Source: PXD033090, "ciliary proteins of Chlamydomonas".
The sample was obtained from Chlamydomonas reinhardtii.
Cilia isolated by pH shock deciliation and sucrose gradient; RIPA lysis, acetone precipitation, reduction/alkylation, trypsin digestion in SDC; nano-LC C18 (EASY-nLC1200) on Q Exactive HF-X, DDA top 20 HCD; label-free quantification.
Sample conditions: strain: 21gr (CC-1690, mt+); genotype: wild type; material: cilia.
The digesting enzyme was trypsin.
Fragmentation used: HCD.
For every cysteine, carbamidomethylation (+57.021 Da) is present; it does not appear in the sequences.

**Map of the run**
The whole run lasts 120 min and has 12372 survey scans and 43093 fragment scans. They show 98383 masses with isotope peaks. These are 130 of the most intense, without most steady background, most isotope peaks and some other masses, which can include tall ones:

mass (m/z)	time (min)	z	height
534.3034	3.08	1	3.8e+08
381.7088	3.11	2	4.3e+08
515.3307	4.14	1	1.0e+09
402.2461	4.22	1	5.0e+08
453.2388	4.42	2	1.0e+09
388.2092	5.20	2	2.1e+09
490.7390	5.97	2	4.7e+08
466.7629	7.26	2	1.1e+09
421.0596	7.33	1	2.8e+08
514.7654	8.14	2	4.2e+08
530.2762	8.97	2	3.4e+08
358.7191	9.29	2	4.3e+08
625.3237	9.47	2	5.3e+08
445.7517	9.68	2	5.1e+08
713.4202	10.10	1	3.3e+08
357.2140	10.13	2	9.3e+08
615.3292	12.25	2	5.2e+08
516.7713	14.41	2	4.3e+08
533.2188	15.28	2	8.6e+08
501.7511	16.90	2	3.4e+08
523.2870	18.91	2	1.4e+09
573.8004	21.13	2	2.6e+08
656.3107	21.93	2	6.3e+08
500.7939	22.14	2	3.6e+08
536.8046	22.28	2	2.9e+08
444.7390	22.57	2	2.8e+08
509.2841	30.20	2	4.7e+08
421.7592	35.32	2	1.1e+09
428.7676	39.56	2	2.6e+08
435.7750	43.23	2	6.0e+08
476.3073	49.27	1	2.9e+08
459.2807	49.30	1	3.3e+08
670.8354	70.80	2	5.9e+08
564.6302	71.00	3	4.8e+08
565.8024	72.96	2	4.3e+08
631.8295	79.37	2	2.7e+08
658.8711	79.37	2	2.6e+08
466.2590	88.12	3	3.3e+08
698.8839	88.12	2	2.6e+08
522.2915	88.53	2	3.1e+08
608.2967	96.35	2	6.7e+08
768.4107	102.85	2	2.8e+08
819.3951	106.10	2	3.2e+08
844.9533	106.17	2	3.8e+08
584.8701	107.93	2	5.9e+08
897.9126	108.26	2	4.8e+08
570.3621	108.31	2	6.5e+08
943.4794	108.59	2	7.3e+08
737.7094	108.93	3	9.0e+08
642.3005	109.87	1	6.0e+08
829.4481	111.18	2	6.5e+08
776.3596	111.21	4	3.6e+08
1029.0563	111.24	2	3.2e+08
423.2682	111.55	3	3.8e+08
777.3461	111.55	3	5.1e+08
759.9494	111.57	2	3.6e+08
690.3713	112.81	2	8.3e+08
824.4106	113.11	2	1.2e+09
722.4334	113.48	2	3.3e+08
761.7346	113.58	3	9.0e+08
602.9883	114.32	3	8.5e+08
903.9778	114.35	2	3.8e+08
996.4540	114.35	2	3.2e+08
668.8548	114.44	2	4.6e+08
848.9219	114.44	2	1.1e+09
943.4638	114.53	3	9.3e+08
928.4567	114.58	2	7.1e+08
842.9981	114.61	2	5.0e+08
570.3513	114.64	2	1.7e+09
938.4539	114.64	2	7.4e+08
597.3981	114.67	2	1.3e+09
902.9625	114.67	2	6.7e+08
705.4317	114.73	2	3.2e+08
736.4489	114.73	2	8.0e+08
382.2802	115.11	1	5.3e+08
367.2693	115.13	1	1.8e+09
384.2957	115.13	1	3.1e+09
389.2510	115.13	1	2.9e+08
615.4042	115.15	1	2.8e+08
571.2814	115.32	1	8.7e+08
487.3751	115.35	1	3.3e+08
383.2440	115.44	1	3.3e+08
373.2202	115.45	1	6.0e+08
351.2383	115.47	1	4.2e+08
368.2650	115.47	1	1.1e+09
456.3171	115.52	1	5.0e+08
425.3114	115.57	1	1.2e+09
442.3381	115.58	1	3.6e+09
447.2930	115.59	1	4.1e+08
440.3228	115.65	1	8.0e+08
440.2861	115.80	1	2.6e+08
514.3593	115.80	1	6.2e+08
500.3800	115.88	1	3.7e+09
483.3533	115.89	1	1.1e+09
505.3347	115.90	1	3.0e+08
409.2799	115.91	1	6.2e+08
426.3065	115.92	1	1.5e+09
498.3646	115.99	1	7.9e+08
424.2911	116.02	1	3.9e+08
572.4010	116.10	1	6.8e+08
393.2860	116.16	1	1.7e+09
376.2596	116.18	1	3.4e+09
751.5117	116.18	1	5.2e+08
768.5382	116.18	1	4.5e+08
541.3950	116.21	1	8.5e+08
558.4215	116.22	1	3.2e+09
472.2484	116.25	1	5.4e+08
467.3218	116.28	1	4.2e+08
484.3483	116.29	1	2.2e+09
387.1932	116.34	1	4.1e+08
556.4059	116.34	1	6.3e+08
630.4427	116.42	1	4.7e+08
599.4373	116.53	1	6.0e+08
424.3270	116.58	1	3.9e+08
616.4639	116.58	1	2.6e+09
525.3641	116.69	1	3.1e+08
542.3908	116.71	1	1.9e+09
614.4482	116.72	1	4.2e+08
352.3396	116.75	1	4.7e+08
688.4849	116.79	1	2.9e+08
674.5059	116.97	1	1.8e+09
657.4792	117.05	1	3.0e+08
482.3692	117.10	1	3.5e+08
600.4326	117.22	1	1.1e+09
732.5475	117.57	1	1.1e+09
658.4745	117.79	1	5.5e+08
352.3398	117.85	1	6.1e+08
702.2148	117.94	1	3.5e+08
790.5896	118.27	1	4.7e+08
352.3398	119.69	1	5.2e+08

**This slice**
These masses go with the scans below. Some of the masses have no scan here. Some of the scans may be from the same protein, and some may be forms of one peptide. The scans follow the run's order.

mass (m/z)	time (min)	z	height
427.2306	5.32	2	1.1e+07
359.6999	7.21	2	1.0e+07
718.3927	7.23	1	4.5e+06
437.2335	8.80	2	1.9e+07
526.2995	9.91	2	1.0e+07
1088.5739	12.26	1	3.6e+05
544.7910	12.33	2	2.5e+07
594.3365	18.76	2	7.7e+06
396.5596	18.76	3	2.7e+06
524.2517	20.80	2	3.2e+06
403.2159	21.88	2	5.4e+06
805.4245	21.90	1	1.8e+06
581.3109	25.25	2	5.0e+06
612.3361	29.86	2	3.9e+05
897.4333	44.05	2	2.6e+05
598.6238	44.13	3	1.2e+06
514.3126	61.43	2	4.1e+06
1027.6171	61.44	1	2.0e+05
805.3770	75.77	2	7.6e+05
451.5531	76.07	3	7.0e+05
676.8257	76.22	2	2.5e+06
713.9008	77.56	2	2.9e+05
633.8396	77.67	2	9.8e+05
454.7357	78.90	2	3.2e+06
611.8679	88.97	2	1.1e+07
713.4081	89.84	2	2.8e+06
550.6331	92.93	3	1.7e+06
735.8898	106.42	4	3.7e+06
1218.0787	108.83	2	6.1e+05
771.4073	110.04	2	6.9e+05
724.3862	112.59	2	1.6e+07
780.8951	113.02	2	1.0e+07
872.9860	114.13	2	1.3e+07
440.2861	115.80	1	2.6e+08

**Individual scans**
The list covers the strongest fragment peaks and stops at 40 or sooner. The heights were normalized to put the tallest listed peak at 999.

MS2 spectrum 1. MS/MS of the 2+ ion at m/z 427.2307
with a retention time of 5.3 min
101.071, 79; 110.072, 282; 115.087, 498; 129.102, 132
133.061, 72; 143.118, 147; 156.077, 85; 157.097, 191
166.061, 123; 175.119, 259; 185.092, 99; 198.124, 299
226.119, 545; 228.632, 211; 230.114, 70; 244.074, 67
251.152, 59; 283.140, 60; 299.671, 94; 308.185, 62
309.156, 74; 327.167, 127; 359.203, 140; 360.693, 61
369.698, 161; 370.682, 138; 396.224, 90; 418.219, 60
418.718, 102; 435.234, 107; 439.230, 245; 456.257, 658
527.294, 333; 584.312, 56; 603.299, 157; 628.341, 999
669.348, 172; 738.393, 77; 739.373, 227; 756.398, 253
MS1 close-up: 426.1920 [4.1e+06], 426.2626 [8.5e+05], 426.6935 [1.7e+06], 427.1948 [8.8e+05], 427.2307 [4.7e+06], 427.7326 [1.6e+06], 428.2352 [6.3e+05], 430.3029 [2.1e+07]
Ion assignments: 101.071 -> imm. Q, 157.097 -> internal PS-28, 175.119 -> y1, 185.092 -> internal PS, 198.124 -> a2, 226.119 -> b2, 228.632 -> y4^2, 230.114 -> internal QT, 309.156 -> b3-18, 327.167 -> b3, 359.203 -> y3, 369.698 -> y7-18^2, 418.718 -> p-17^2, 439.230 -> y4-17, 456.257 -> y4, 527.294 -> y5, 628.341 -> y6, 738.393 -> y7-18, 739.373 -> y7-17, 756.398 -> y7
Best hit: PQTAPPSR
Conf.: confident, 99%
Protein: Radial spoke protein 17 (RSP17, Q27YT8)

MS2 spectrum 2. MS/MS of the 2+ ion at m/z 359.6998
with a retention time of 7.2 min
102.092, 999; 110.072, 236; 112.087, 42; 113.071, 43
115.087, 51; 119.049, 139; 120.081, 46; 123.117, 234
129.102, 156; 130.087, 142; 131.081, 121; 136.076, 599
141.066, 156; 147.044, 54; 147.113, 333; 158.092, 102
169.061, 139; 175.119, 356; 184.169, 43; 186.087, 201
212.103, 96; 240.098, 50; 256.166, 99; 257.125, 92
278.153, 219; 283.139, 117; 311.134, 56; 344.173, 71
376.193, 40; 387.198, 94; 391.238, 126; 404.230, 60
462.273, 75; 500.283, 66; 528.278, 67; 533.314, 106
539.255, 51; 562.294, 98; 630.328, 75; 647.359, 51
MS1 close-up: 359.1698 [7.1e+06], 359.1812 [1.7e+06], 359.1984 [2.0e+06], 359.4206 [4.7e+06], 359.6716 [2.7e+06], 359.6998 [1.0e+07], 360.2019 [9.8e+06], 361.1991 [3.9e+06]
Ion assignments: 129.102 -> y1-18, 130.087 -> y1-17, 147.113 -> y1, 158.092 -> a2, 169.061 -> b2-17, 186.087 -> b2, 240.098 -> b3-17, 256.166 -> internal AAL, 257.125 -> b3, 278.153 -> y2, 311.134 -> b4-17, 391.238 -> y3, 462.273 -> y4, 533.314 -> y5, 630.328 -> y6-17, 647.359 -> y6
Best hit: ANAALMK
Conf.: confident, 98%
Protein: Radial spoke protein 17 (RSP17, Q27YT8)

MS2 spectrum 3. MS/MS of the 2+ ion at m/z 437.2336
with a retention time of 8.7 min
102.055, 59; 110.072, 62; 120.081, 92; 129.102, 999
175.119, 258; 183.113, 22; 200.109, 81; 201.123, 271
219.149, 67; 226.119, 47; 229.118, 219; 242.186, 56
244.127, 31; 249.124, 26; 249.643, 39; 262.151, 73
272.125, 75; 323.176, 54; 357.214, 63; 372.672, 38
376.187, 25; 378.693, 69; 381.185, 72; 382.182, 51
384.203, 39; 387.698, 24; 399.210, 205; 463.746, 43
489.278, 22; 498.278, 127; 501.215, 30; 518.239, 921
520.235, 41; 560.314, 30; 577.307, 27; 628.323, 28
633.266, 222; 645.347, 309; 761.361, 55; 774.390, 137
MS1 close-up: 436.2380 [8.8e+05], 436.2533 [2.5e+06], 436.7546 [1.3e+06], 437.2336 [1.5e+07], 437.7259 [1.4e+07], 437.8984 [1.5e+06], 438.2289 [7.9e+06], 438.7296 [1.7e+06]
Ion assignments: 102.055 -> imm. E, 110.072 -> imm. H, 120.081 -> imm. F, 175.119 -> y1, 201.123 -> a2, 229.118 -> b2, 249.643 -> y4^2, 262.151 -> y2, 323.176 -> y5^2, 376.187 -> b3, 378.693 -> y6-18^2, 382.182 -> y3-17, 384.203 -> internal FVH, 387.698 -> y6^2, 399.210 -> y3, 498.278 -> y4, 628.323 -> y5-17, 645.347 -> y5, 774.390 -> y6
Best hit: VEFVHSR
Conf.: confident, 99%
Protein: non-specific serine/threonine protein kinase (CHLRE_12g549750v5, A8IYG8)

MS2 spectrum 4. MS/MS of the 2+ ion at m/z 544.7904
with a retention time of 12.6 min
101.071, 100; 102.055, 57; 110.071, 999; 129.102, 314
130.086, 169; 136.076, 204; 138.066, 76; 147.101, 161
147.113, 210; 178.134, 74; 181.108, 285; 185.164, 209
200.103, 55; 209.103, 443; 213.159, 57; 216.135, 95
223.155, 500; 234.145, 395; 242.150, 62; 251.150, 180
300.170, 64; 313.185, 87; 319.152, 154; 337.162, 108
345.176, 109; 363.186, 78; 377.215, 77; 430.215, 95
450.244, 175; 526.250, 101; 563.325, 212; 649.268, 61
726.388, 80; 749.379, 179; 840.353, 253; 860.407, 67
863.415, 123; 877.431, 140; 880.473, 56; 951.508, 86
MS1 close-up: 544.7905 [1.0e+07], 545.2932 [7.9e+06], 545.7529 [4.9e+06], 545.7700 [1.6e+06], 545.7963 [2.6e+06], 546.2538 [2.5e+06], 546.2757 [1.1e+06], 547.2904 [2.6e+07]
Ion assignments: 101.071 -> imm. Q, 102.055 -> imm. E, 110.071 -> imm. H, 129.102 -> y1-18, 130.086 -> y1-17, 136.076 -> imm. Y, 147.113 -> y1, 181.108 -> a2, 200.103 -> internal AQ, 209.103 -> b2, 216.135 -> y2-18, 234.145 -> y2, 242.150 -> internal QL, 313.185 -> internal AQL, 319.152 -> b3-18, 337.162 -> b3, 345.176 -> y3-18, 363.186 -> y3, 450.244 -> b4, 526.250 -> y4, 563.325 -> b5, 726.388 -> b6, 880.473 -> y7, 951.508 -> y8
Best hit: HAQLLYESK
Conf.: confident, 99%
Protein: non-specific serine/threonine protein kinase (CHLRE_12g549750v5, A8IYG8)

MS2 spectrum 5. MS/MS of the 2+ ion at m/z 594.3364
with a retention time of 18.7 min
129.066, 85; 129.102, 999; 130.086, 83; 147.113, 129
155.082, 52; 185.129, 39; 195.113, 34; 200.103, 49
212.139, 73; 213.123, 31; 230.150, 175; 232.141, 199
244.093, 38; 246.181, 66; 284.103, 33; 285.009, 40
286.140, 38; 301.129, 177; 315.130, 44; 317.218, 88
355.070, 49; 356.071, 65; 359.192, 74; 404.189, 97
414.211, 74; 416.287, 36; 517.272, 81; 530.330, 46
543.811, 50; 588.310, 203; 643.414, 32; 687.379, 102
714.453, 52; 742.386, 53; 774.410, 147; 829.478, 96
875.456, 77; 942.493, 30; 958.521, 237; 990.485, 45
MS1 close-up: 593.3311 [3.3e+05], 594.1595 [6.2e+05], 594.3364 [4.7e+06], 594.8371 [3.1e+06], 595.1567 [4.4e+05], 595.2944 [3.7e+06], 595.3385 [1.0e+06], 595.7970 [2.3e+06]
Ion assignments: 129.102 -> y1-18, 130.086 -> y1-17, 147.113 -> y1, 212.139 -> b2-18, 213.123 -> b2-17, 230.150 -> b2, 246.181 -> y2, 317.218 -> y3, 359.192 -> b3, 416.287 -> y4, 530.330 -> y5, 543.811 -> y10^2, 643.414 -> y6, 714.453 -> y7, 829.478 -> y8, 942.493 -> b9, 958.521 -> y9
Best hit: TKEDALNVAVK
Conf.: confident, 99%
Protein: Radial spoke protein 17 (RSP17, Q27YT8)

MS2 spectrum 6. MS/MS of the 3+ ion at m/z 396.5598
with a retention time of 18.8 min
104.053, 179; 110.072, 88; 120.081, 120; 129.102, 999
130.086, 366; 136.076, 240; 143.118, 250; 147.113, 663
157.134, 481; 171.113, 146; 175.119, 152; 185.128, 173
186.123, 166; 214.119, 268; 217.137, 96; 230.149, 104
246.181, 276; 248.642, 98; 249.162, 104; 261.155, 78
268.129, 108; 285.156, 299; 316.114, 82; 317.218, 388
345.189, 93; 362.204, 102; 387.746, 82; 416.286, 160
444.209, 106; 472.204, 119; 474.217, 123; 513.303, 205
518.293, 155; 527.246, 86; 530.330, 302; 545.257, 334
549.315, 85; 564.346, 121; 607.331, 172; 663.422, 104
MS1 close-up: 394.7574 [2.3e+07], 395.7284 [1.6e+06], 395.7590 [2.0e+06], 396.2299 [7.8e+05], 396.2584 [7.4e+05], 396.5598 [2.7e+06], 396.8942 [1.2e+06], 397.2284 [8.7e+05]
The same neutral mass as scan 5, at another charge and at about the same time. The peaks in common include scan 5's b2, y1, y2, y3, y4 and y5.
Ion assignments: 129.102 -> y1-18, 130.086 -> y1-17, 147.113 -> y1, 230.149 -> b2, 246.181 -> y2, 285.156 -> internal NVA, 316.114 -> internal EDA, 317.218 -> y3, 416.286 -> y4, 444.209 -> internal KEDA, 474.217 -> b4, 513.303 -> y5-17, 527.246 -> b5-18, 530.330 -> y5, 545.257 -> b5
Best hit: TKEDALNVAVK
Conf.: confident, 99%
Protein: Radial spoke protein 17 (RSP17, Q27YT8)

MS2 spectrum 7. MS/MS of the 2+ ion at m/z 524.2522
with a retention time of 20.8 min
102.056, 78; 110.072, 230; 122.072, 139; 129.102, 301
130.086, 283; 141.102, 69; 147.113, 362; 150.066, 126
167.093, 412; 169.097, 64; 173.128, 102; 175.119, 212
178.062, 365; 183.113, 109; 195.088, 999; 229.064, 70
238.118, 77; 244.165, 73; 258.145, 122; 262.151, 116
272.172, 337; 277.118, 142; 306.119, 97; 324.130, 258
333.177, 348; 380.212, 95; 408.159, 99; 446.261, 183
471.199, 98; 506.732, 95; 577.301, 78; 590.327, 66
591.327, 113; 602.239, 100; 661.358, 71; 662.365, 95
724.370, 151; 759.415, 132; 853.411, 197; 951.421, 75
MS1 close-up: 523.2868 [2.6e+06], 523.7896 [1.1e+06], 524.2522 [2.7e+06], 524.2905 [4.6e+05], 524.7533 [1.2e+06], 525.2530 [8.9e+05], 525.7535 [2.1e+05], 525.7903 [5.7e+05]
Ion assignments: 102.056 -> imm. E, 110.072 -> imm. H, 129.102 -> y1-18, 130.086 -> y1-17, 147.113 -> y1, 167.093 -> a2, 195.088 -> b2, 258.145 -> y2-18, 277.118 -> internal EF, 306.119 -> b3-18, 324.130 -> b3, 333.177 -> y3, 408.159 -> internal EFM, 446.261 -> y4, 471.199 -> b4, 577.301 -> y5, 602.239 -> b5, 724.370 -> y6, 853.411 -> y7
Best hit: GHEFMIGEK
Conf.: confident, 99%
Protein: Radial spoke protein 17 (RSP17, Q27YT8)

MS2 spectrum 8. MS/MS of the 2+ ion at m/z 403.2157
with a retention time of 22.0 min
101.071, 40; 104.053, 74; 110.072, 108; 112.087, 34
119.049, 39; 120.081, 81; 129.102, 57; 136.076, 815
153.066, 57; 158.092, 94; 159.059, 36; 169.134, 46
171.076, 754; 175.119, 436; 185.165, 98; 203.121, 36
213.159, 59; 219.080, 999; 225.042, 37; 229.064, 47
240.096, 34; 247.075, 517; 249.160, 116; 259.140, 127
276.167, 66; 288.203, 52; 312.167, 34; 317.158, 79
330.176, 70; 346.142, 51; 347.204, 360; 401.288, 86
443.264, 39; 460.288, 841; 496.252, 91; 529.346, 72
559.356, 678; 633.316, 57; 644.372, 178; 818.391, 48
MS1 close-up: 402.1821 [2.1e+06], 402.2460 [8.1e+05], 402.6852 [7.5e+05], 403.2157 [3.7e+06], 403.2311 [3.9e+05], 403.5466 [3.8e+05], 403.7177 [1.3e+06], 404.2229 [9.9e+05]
Ion assignments: 104.053 -> imm. M, 112.087 -> imm. R-17, 158.092 -> y1-17, 175.119 -> y1, 185.165 -> internal VL-28, 213.159 -> internal VL, 219.080 -> a2, 229.064 -> b2-18, 247.075 -> b2, 259.140 -> y2-17, 276.167 -> y2, 330.176 -> y3-17, 346.142 -> b3, 347.204 -> y3, 443.264 -> y4-17, 460.288 -> y4, 559.356 -> y5
Best hit: DMVLATR
Conf.: confident, 99%
Protein: Radial spoke protein 17 (RSP17, Q27YT8)

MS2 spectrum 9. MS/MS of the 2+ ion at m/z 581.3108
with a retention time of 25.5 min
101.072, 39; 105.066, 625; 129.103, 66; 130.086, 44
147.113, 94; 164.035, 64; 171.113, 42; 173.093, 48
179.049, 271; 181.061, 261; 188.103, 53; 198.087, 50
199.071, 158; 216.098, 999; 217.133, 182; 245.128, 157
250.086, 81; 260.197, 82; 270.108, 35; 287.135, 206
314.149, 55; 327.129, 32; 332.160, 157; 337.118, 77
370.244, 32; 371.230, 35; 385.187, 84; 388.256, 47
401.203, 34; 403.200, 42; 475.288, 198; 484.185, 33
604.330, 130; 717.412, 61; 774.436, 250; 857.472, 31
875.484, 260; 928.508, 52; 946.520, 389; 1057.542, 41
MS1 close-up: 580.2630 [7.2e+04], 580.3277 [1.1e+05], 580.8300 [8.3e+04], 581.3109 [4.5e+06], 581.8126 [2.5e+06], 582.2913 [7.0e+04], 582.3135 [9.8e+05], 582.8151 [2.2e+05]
Ion assignments: 101.072 -> imm. Q, 129.103 -> y1-18, 130.086 -> y1-17, 147.113 -> y1, 171.113 -> internal GL, 173.093 -> internal AT, 188.103 -> a2, 198.087 -> b2-18, 199.071 -> b2-17, 216.098 -> b2, 260.197 -> y2, 270.108 -> b3-17, 287.135 -> b3, 370.244 -> y3-18, 371.230 -> y3-17, 388.256 -> y3, 401.203 -> internal TGLE, 475.288 -> y4, 604.330 -> y5, 717.412 -> y6, 774.436 -> y7, 857.472 -> y8-18, 875.484 -> y8, 928.508 -> y9-18, 946.520 -> y9, 1057.542 -> y10-17
Best hit: SQATGLESQLK
Conf.: confident, 99%
Protein: Radial spoke protein 17 (RSP17, Q27YT8)

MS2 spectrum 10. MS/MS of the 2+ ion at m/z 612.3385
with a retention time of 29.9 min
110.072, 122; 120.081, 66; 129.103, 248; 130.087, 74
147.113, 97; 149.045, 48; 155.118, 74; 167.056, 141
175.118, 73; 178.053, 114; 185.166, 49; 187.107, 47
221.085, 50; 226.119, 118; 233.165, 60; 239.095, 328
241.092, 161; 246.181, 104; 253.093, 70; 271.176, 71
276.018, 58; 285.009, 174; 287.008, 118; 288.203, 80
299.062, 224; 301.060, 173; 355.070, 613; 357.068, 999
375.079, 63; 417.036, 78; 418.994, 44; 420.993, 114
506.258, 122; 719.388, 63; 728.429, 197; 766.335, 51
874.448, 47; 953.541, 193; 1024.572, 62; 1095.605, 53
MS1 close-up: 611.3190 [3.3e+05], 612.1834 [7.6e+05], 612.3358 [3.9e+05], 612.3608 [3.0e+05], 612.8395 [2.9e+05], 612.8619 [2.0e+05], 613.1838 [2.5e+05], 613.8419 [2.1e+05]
Ion assignments: 110.072 -> imm. H, 129.103 -> y1-18, 130.087 -> y1-17, 147.113 -> y1, 185.166 -> a2, 246.181 -> y2, 506.258 -> y9^2, 874.448 -> y8
Best hit: LVHDIVEGDVK
Conf.: fairly confident, 90%
Protein: Radial spoke protein 17 (RSP17, Q27YT8)

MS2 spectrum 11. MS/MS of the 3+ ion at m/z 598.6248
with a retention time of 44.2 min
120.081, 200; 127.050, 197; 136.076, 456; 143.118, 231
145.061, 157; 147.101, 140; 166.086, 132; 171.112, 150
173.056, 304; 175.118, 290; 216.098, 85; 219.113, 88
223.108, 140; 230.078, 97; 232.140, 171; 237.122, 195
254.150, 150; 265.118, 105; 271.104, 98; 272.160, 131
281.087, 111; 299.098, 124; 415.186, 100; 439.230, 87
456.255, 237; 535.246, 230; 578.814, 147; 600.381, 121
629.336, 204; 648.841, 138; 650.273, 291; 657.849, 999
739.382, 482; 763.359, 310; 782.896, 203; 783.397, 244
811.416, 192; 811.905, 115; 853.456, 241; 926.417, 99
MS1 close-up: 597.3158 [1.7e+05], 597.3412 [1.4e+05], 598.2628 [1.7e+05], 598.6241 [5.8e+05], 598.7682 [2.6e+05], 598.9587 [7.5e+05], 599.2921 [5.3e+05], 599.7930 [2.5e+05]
Ion assignments: 120.081 -> imm. F, 136.076 -> imm. Y, 145.061 -> a2, 173.056 -> b2, 175.118 -> y1, 230.078 -> b3, 299.098 -> b4-18, 439.230 -> y4-17, 456.255 -> y4, 578.814 -> y10^2, 629.336 -> y11^2, 648.841 -> y12-18^2, 657.849 -> y12^2, 739.382 -> y13^2, 782.896 -> y14^2, 783.397 -> y14^2 isotope, 811.416 -> y15^2, 853.456 -> y8
Best hit: GN[+0.9840]GSYGTFRPQTAPPSR
Conf.: fairly confident, 90%
Protein: Radial spoke protein 17 (RSP17, Q27YT8)

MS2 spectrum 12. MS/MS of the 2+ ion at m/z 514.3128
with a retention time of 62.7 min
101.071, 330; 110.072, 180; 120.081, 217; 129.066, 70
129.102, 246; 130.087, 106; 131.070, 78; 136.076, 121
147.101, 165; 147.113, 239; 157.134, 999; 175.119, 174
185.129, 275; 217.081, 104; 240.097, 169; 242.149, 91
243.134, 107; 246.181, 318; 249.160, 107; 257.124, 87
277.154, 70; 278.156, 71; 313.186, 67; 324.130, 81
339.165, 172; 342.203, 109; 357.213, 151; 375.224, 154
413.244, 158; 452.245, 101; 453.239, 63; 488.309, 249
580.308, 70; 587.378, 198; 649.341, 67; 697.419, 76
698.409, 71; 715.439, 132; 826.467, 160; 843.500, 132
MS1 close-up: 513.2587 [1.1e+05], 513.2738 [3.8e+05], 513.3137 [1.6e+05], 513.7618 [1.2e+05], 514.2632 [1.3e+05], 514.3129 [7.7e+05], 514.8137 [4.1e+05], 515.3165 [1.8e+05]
Ion assignments: 101.071 -> imm. Q, 129.102 -> y1-18, 130.087 -> y1-17, 147.113 -> y1, 157.134 -> a2, 185.129 -> b2, 242.149 -> internal LQ, 243.134 -> internal LE, 246.181 -> y2, 257.124 -> internal QQ, 313.186 -> b3, 342.203 -> internal VLE, 357.213 -> y3-18, 375.224 -> y3, 413.244 -> y7-18^2, 488.309 -> y4, 587.378 -> y5, 697.419 -> y6-18, 698.409 -> y6-17, 715.439 -> y6, 826.467 -> y7-17, 843.500 -> y7
Best hit: ALQQVLEVK
Conf.: confident, 99%
Protein: Radial spoke protein 17 (RSP17, Q27YT8)

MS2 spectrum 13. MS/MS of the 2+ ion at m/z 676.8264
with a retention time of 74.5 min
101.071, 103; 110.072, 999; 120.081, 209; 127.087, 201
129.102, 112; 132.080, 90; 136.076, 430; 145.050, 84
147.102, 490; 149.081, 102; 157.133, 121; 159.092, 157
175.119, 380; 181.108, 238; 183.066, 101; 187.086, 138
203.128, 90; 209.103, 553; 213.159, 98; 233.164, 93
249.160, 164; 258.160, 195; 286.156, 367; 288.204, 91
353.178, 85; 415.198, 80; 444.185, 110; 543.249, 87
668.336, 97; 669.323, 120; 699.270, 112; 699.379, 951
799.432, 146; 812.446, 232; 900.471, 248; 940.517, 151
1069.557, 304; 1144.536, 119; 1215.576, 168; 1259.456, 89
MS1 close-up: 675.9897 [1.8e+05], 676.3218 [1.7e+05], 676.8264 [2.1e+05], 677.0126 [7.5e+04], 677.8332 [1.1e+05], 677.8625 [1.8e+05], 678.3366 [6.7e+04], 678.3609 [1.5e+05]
Ion assignments: 110.072 -> imm. H, 159.092 -> imm. W, 175.119 -> y1, 181.108 -> a2, 209.103 -> b2, 288.204 -> y2, 799.432 -> y6, 900.471 -> y7, 1144.536 -> y9, 1215.576 -> y10
Best hit: HAEDTPMPWLR
Conf.: confident, 99%
Protein: Radial spoke protein 17 (RSP17, Q27YT8)

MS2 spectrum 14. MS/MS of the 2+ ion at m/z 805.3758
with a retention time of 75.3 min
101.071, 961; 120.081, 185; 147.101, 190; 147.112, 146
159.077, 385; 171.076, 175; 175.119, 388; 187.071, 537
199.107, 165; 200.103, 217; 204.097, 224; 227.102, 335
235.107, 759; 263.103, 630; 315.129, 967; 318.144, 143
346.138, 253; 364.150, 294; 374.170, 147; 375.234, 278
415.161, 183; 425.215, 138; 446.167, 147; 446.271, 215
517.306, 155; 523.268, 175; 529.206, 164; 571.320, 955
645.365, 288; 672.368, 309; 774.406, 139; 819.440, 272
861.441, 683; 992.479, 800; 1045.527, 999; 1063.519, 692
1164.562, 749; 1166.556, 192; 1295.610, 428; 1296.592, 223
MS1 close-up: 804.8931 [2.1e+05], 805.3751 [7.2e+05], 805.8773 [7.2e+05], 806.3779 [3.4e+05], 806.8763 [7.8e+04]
Ion assignments: 101.071 -> imm. Q, 159.077 -> a2, 175.119 -> y1, 187.071 -> b2, 200.103 -> internal AQ, 315.129 -> b3, 375.234 -> y3, 446.167 -> b4, 446.271 -> y4, 517.306 -> y5, 529.206 -> b5-18, 645.365 -> y6, 774.406 -> y7, 861.441 -> y8, 992.479 -> y9, 1063.519 -> y10, 1164.562 -> y11, 1295.610 -> y12
Best hit: DAQMTAMSEQAASLR
Conf.: fairly confident, 90%
Protein: Radial spoke protein 17 (RSP17, Q27YT8)
Likely also present: DFTSNPEFTPANAAK/2 at m/z 805.38, with 147.112 -> y1, 263.103 -> b2, 364.150 -> b3, 571.320 -> y6, 672.368 -> y7, 1045.527 -> y10

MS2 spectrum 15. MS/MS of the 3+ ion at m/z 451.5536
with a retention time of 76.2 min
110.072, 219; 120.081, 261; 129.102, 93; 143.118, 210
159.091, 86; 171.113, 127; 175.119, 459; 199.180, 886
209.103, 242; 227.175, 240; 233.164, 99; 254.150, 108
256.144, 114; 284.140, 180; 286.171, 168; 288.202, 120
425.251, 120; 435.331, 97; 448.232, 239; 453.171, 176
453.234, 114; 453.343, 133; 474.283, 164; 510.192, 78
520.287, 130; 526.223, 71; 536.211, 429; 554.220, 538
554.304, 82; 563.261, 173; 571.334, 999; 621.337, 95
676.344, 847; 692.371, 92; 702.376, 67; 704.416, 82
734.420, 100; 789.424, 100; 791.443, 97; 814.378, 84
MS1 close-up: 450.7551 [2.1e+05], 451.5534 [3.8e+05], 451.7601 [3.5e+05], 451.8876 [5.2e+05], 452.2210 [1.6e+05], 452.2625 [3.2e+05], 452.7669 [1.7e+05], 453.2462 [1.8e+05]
Same neutral mass as scan 13, in a different charge state, but 2 min later. Recurring here: scan 13's b2, y1 and y2.
Ion assignments: 110.072 -> imm. H, 159.091 -> imm. W, 175.119 -> y1, 209.103 -> b2, 256.144 -> internal PW-28, 284.140 -> internal PW, 286.171 -> y4^2, 288.202 -> y2, 453.171 -> b4, 474.283 -> y3, 526.223 -> a5, 536.211 -> b5-18, 554.220 -> b5, 554.304 -> y4-17, 571.334 -> y4, 702.376 -> y5
Best hit: HAEDTPMPWLR
Conf.: confident, 99%
Protein: Radial spoke protein 17 (RSP17, Q27YT8)

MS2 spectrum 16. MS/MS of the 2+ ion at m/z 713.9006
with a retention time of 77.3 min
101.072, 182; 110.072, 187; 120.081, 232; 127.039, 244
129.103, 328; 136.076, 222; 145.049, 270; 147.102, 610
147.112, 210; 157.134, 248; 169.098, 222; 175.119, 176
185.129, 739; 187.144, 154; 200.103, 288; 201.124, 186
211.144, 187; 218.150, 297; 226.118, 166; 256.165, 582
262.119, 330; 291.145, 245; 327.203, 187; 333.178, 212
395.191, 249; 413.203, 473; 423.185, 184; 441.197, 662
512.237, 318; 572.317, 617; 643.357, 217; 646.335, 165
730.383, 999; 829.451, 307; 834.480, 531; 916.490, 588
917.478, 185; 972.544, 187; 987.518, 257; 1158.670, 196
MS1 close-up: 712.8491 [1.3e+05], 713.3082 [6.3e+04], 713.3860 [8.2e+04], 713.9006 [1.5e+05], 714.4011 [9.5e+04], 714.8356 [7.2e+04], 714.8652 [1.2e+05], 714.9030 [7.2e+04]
Ion assignments: 101.072 -> imm. Q, 129.103 -> y1-18, 147.112 -> y1, 157.134 -> a2, 185.129 -> b2, 201.124 -> y2-17, 218.150 -> y2, 256.165 -> b3, 327.203 -> b4, 333.178 -> y3, 646.335 -> y6, 972.544 -> y10
Best hit: LAAAQGAVVEALN[+0.9840]AK
Conf.: confident, 98%
Protein: Radial spoke protein 17 (RSP17, Q27YT8)

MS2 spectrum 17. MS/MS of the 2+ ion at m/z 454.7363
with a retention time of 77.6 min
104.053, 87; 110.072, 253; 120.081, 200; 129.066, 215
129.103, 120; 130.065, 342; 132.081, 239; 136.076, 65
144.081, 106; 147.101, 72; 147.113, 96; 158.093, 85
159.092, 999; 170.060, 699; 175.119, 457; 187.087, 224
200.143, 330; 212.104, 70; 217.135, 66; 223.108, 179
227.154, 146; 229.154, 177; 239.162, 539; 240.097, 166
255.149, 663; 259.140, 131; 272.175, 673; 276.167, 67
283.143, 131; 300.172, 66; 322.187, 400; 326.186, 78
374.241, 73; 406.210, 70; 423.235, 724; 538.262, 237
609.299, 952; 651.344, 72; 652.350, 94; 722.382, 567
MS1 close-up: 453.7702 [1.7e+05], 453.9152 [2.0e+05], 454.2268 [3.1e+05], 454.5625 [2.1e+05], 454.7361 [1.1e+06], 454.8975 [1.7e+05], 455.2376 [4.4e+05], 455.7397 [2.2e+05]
Ion assignments: 120.081 -> imm. F, 158.093 -> y1-17, 159.092 -> imm. W, 175.119 -> y1, 259.140 -> y2-17, 272.175 -> a2, 276.167 -> y2, 300.172 -> b2, 406.210 -> y3-17, 423.235 -> y3, 538.262 -> y4, 609.299 -> y5, 722.382 -> y6
Best hit: WLADFTR
Conf.: confident, 99%
Protein: Radial spoke protein 17 (RSP17, Q27YT8)

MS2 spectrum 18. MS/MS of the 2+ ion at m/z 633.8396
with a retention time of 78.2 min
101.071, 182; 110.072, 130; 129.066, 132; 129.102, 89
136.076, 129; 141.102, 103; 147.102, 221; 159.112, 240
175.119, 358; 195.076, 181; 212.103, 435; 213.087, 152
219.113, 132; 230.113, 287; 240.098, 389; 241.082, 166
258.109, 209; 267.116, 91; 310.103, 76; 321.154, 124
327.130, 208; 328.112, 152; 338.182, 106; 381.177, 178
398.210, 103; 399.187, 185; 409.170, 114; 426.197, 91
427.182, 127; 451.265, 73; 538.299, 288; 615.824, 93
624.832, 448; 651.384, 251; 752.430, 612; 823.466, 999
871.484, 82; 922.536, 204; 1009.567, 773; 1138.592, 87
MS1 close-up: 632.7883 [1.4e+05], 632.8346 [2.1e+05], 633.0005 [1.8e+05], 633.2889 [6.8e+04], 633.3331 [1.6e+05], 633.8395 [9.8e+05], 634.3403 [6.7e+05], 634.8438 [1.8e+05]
Ion assignments: 101.071 -> a1, 136.076 -> imm. Y, 175.119 -> y1, 230.113 -> a2, 240.098 -> b2-18, 241.082 -> b2-17, 258.109 -> b2, 321.154 -> y2-17, 327.130 -> b3-18, 328.112 -> b3-17, 338.182 -> y2, 426.197 -> b4-18, 427.182 -> b4-17, 451.265 -> y3, 538.299 -> y4, 624.832 -> p-18^2, 651.384 -> y5, 752.430 -> y6, 823.466 -> y7, 922.536 -> y8, 1009.567 -> y9
Best hit: QESVATLSLYR
Conf.: confident, 99%
Protein: Radial spoke protein 17 (RSP17, Q27YT8)

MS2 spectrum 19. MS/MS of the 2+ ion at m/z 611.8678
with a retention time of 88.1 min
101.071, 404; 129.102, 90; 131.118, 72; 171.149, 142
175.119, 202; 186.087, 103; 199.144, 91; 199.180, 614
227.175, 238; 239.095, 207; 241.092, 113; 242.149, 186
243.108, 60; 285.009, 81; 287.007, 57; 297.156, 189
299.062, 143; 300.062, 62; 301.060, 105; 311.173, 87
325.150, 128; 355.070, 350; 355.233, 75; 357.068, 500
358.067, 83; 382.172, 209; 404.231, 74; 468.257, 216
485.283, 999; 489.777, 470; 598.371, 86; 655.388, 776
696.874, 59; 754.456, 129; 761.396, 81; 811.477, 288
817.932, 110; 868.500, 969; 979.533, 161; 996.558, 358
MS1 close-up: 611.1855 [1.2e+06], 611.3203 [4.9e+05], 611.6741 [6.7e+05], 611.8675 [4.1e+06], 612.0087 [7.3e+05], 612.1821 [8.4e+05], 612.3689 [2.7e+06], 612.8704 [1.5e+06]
Ion assignments: 101.071 -> imm. Q, 175.119 -> y1, 186.087 -> internal QG, 199.180 -> a2, 227.175 -> b2, 242.149 -> internal LQ, 243.108 -> internal QGG, 311.173 -> internal PNV, 355.233 -> b3, 468.257 -> y4-17, 485.283 -> y4, 598.371 -> y5, 655.388 -> y6, 754.456 -> y7, 811.477 -> y8, 868.500 -> y9, 979.533 -> y10-17, 996.558 -> y10
Best hit: ILQGGVGIPNVR
Conf.: confident, 99%
Protein: non-specific serine/threonine protein kinase (CHLRE_12g549750v5, A8IYG8)

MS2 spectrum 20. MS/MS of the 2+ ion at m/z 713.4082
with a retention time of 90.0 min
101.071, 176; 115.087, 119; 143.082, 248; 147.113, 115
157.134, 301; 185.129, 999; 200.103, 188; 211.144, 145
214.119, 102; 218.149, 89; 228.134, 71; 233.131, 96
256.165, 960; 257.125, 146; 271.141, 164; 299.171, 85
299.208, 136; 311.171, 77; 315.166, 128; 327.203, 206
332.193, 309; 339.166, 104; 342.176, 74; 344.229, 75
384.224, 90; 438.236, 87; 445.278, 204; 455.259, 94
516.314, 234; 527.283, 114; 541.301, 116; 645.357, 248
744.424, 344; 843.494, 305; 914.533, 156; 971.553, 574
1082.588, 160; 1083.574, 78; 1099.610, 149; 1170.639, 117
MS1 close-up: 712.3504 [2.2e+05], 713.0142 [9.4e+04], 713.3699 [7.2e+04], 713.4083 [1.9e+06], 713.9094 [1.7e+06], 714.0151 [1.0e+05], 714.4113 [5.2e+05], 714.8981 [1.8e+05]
Against scan 16, the neutral mass is about 0.98 Da lighter. Shared peaks include that scan's b2, b3, b4, y1 and y2. Shifted by that mass: scan 16's y3 to 332.193, y6 to 645.357, y10 to 971.553.
Ion assignments: 101.071 -> imm. Q, 115.087 -> internal AA-28, 143.082 -> internal AA, 147.113 -> y1, 157.134 -> a2, 185.129 -> b2, 200.103 -> internal AQ, 214.119 -> internal AAA, 218.149 -> y2, 228.134 -> internal LN, 256.165 -> b3, 257.125 -> internal AQG, 271.141 -> internal AAQ, 299.171 -> internal ALN, 299.208 -> a4, 315.166 -> y3-17, 327.203 -> b4, 332.193 -> y3, 342.176 -> internal AAAQ, 438.236 -> b5-17, 445.278 -> y4, 455.259 -> b5, 516.314 -> y5, 541.301 -> y11-18^2, 645.357 -> y6, 744.424 -> y7, 843.494 -> y8, 914.533 -> y9, 971.553 -> y10, 1082.588 -> y11-17, 1099.610 -> y11, 1170.639 -> y12
Best hit: LAAAQGAVVEALNAK
Conf.: confident, 99%
Protein: Radial spoke protein 17 (RSP17, Q27YT8)

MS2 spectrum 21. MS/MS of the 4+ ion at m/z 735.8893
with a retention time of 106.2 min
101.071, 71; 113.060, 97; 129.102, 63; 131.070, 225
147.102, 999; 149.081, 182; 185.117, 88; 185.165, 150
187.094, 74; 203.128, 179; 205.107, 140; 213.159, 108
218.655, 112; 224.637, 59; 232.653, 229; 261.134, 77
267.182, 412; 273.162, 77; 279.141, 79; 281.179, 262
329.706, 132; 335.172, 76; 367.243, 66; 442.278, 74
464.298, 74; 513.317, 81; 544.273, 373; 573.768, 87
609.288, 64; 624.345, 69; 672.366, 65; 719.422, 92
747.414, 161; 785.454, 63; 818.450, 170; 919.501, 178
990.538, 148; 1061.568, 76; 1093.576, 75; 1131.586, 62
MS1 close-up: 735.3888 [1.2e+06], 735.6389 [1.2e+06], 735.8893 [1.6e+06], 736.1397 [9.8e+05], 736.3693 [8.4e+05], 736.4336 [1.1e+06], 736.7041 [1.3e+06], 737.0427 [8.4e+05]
Ion assignments: 129.102 -> y1-18, 232.653 -> b4^2, 281.179 -> b5^2, 329.706 -> b6^2, 367.243 -> b3, 464.298 -> b4, 544.273 -> y5, 672.366 -> y6, 785.454 -> y7, 1093.576 -> b11-18
Best hit: IPRPPPPPDGSIDVTADNSNILKPGNEK at M+2
Conf.: fairly confident, 85%
Protein: Radial spoke protein 17 (RSP17, Q27YT8)

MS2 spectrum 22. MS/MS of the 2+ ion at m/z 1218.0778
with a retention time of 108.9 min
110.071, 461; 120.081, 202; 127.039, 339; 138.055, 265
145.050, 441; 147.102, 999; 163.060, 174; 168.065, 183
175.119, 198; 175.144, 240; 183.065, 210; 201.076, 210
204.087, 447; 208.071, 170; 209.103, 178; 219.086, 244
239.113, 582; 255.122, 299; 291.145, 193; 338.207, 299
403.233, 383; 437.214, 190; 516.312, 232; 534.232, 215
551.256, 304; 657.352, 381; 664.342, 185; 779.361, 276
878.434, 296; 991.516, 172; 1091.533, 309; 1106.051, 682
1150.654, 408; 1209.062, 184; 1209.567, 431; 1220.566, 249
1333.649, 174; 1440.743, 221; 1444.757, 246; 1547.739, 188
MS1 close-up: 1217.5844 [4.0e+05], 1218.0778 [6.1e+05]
Ion assignments: -
Best hit: unknown

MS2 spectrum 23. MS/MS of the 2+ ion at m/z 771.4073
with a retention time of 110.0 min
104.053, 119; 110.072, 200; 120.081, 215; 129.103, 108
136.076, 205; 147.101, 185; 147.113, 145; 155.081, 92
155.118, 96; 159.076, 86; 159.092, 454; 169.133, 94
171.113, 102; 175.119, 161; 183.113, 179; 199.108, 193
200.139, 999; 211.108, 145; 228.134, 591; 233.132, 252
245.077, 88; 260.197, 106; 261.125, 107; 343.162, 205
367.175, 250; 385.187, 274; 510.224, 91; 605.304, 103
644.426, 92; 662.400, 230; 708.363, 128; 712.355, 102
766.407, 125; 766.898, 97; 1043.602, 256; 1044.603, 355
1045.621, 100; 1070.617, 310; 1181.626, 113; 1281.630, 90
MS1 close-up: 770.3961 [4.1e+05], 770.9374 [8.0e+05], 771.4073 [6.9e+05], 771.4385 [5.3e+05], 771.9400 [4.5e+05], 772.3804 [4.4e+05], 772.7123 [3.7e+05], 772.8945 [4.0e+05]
Ion assignments: 129.103 -> y1-18, 147.113 -> y1, 200.139 -> a2, 211.108 -> b2-17, 228.134 -> b2, 260.197 -> y2, 343.162 -> b3, 1070.617 -> y10
Best hit: NLDEPDDVTLAVIK
Conf.: fairly confident, 90%
Protein: Radial spoke protein 17 (RSP17, Q27YT8)

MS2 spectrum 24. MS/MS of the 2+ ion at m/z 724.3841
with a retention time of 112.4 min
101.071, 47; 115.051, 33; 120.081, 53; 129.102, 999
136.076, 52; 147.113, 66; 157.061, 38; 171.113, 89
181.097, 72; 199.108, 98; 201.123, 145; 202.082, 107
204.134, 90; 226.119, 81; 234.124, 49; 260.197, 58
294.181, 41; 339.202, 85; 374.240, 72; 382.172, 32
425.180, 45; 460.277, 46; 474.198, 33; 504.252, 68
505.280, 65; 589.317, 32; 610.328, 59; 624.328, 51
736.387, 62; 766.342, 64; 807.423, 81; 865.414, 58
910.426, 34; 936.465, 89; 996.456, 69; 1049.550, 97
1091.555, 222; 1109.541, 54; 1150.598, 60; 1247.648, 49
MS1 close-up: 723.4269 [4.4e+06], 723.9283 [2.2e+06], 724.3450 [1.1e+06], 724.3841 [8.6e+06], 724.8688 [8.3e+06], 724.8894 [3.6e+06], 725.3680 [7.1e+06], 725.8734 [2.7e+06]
Ion assignments: 120.081 -> imm. F, 129.102 -> y1-18, 147.113 -> y1, 201.123 -> a2, 204.134 -> y2, 339.202 -> b3-18, 374.240 -> y4, 474.198 -> internal PDNF, 505.280 -> y5, 610.328 -> y11^2, 1091.555 -> y10
Best hit: DIKPDNFLMGLGK
Conf.: confident, 99%
Protein: non-specific serine/threonine protein kinase (CHLRE_12g549750v5, A8IYG8)
Likely also present: SNPTLEAFEAELK/2 at m/z 724.87, with 202.082 -> b2, 260.197 -> y2, 460.277 -> y4, 589.317 -> y5, 736.387 -> y6, 807.423 -> y7, 936.465 -> y8, 1049.550 -> y9, 1150.598 -> y10, 1247.648 -> y11

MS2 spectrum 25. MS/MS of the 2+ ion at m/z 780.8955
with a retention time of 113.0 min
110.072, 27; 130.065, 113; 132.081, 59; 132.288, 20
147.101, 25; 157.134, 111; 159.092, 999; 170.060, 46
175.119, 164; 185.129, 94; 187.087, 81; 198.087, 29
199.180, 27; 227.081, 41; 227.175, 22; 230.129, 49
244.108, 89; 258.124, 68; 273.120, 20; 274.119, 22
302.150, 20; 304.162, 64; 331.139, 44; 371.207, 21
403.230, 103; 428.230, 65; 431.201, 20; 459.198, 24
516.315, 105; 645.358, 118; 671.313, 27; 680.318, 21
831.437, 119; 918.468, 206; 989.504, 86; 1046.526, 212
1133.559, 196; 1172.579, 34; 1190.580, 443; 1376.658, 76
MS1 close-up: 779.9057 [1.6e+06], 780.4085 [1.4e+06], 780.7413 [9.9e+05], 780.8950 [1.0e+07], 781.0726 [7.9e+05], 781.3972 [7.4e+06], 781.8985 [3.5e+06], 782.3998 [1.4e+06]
Ion assignments: 157.134 -> a2, 159.092 -> imm. W, 175.119 -> y1, 185.129 -> b2, 230.129 -> internal AW-28, 244.108 -> internal WG, 258.124 -> internal AW, 273.120 -> internal GSGA, 274.119 -> internal SW, 304.162 -> y2, 331.139 -> internal WGS, 371.207 -> b3, 403.230 -> y3, 428.230 -> b4, 516.315 -> y4, 645.358 -> y5, 680.318 -> y12-17^2, 831.437 -> y6, 918.468 -> y7, 989.504 -> y8, 1046.526 -> y9, 1133.559 -> y10, 1172.579 -> y11-18, 1190.580 -> y11, 1376.658 -> y12
Best hit: LAWGSGASWEIVER
Conf.: confident, 99%
Protein: Radial spoke protein 17 (RSP17, Q27YT8)

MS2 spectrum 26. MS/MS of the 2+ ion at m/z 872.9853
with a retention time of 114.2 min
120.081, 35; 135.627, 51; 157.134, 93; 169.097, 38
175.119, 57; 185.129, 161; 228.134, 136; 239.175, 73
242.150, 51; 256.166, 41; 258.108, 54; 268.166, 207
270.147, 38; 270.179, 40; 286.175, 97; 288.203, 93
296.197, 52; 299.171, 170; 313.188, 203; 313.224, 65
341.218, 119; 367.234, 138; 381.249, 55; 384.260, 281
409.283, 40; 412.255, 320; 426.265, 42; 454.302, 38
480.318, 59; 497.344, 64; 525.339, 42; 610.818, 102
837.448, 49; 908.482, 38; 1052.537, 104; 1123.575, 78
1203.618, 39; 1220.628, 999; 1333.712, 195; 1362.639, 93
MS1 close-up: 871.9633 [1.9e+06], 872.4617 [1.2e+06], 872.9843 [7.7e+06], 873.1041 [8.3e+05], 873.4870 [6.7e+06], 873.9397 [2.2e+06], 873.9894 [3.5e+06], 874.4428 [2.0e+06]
Ion assignments: 157.134 -> a2, 169.097 -> internal PA, 175.119 -> y1, 185.129 -> b2, 228.134 -> internal AGV, 242.150 -> internal LAG, 256.166 -> b3, 288.203 -> y2, 313.188 -> b4, 341.218 -> internal LAGV, 367.234 -> internal GVLP, 381.249 -> internal VLPA, 384.260 -> a5, 412.255 -> b5, 497.344 -> a6, 525.339 -> b6, 610.818 -> y12^2, 837.448 -> y7, 908.482 -> y8, 1052.537 -> y10, 1123.575 -> y11, 1220.628 -> y12, 1333.712 -> y13
Best hit: ALAGVLPAGSASYVAELR
Conf.: confident, 99%
Protein: Radial spoke protein 17 (RSP17, Q27YT8)

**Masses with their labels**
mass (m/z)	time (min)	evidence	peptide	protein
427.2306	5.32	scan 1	PQTAPPSR	RSP17
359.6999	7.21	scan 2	ANAALMK	RSP17
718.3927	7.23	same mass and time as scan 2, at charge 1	ANAALMK	RSP17
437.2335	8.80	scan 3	VEFVHSR	non-specific serine/threonine protein kinase (A8IYG8)
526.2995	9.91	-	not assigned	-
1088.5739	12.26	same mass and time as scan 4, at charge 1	HAQLLYESK	non-specific serine/threonine protein kinase (A8IYG8)
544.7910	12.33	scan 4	HAQLLYESK	non-specific serine/threonine protein kinase (A8IYG8)
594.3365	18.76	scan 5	TKEDALNVAVK	RSP17
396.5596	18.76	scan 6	TKEDALNVAVK	RSP17
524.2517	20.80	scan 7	GHEFMIGEK	RSP17
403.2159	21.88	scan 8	DMVLATR	RSP17
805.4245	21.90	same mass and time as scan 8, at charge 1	DMVLATR	RSP17
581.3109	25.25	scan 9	SQATGLESQLK	RSP17
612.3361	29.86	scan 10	LVHDIVEGDVK	RSP17
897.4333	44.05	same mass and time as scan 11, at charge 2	GN[+0.9840]GSYGTFRPQTAPPSR	RSP17
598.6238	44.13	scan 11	GN[+0.9840]GSYGTFRPQTAPPSR	RSP17
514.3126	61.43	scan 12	ALQQVLEVK	RSP17
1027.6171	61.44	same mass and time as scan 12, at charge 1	ALQQVLEVK	RSP17
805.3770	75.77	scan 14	DAQMTAMSEQAASLR	RSP17
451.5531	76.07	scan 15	HAEDTPMPWLR	RSP17
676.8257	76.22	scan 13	HAEDTPMPWLR	RSP17
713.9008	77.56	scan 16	LAAAQGAVVEALN[+0.9840]AK	RSP17
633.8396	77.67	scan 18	QESVATLSLYR	RSP17
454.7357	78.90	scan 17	WLADFTR	RSP17
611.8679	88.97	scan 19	ILQGGVGIPNVR	non-specific serine/threonine protein kinase (A8IYG8)
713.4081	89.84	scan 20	LAAAQGAVVEALNAK	RSP17
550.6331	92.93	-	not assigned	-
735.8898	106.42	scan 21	IPRPPPPPDGSIDVTADNSNILKPGNEK at M+2	RSP17
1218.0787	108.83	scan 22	not assigned	-
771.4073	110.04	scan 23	NLDEPDDVTLAVIK	RSP17
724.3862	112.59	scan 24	DIKPDNFLMGLGK	non-specific serine/threonine protein kinase (A8IYG8)
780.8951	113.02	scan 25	LAWGSGASWEIVER	RSP17
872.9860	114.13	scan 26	ALAGVLPAGSASYVAELR	RSP17
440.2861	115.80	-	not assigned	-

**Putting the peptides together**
- Scans 1, 2, 5, 6, 7, 8, 9, 10, 11, 12, 13, 14, 15, 16, 17, 18, 20, 21, 23, 25 and 26: 18 peptides of Radial spoke protein 17 (RSP17, Q27YT8). These scans cover residues 11-27, 39-49, 107-141, 262-272, 307-321, 324-367, 481-503, 685-698, 795-803, 807-813 and 892-920 of its 926 residues.
- Scans 3, 4, 19 and 24: 4 peptides of non-specific serine/threonine protein kinase (CHLRE_12g549750v5, A8IYG8). These scans cover residues 48-56, 60-71, 118-124 and 130-142 of its 333 residues.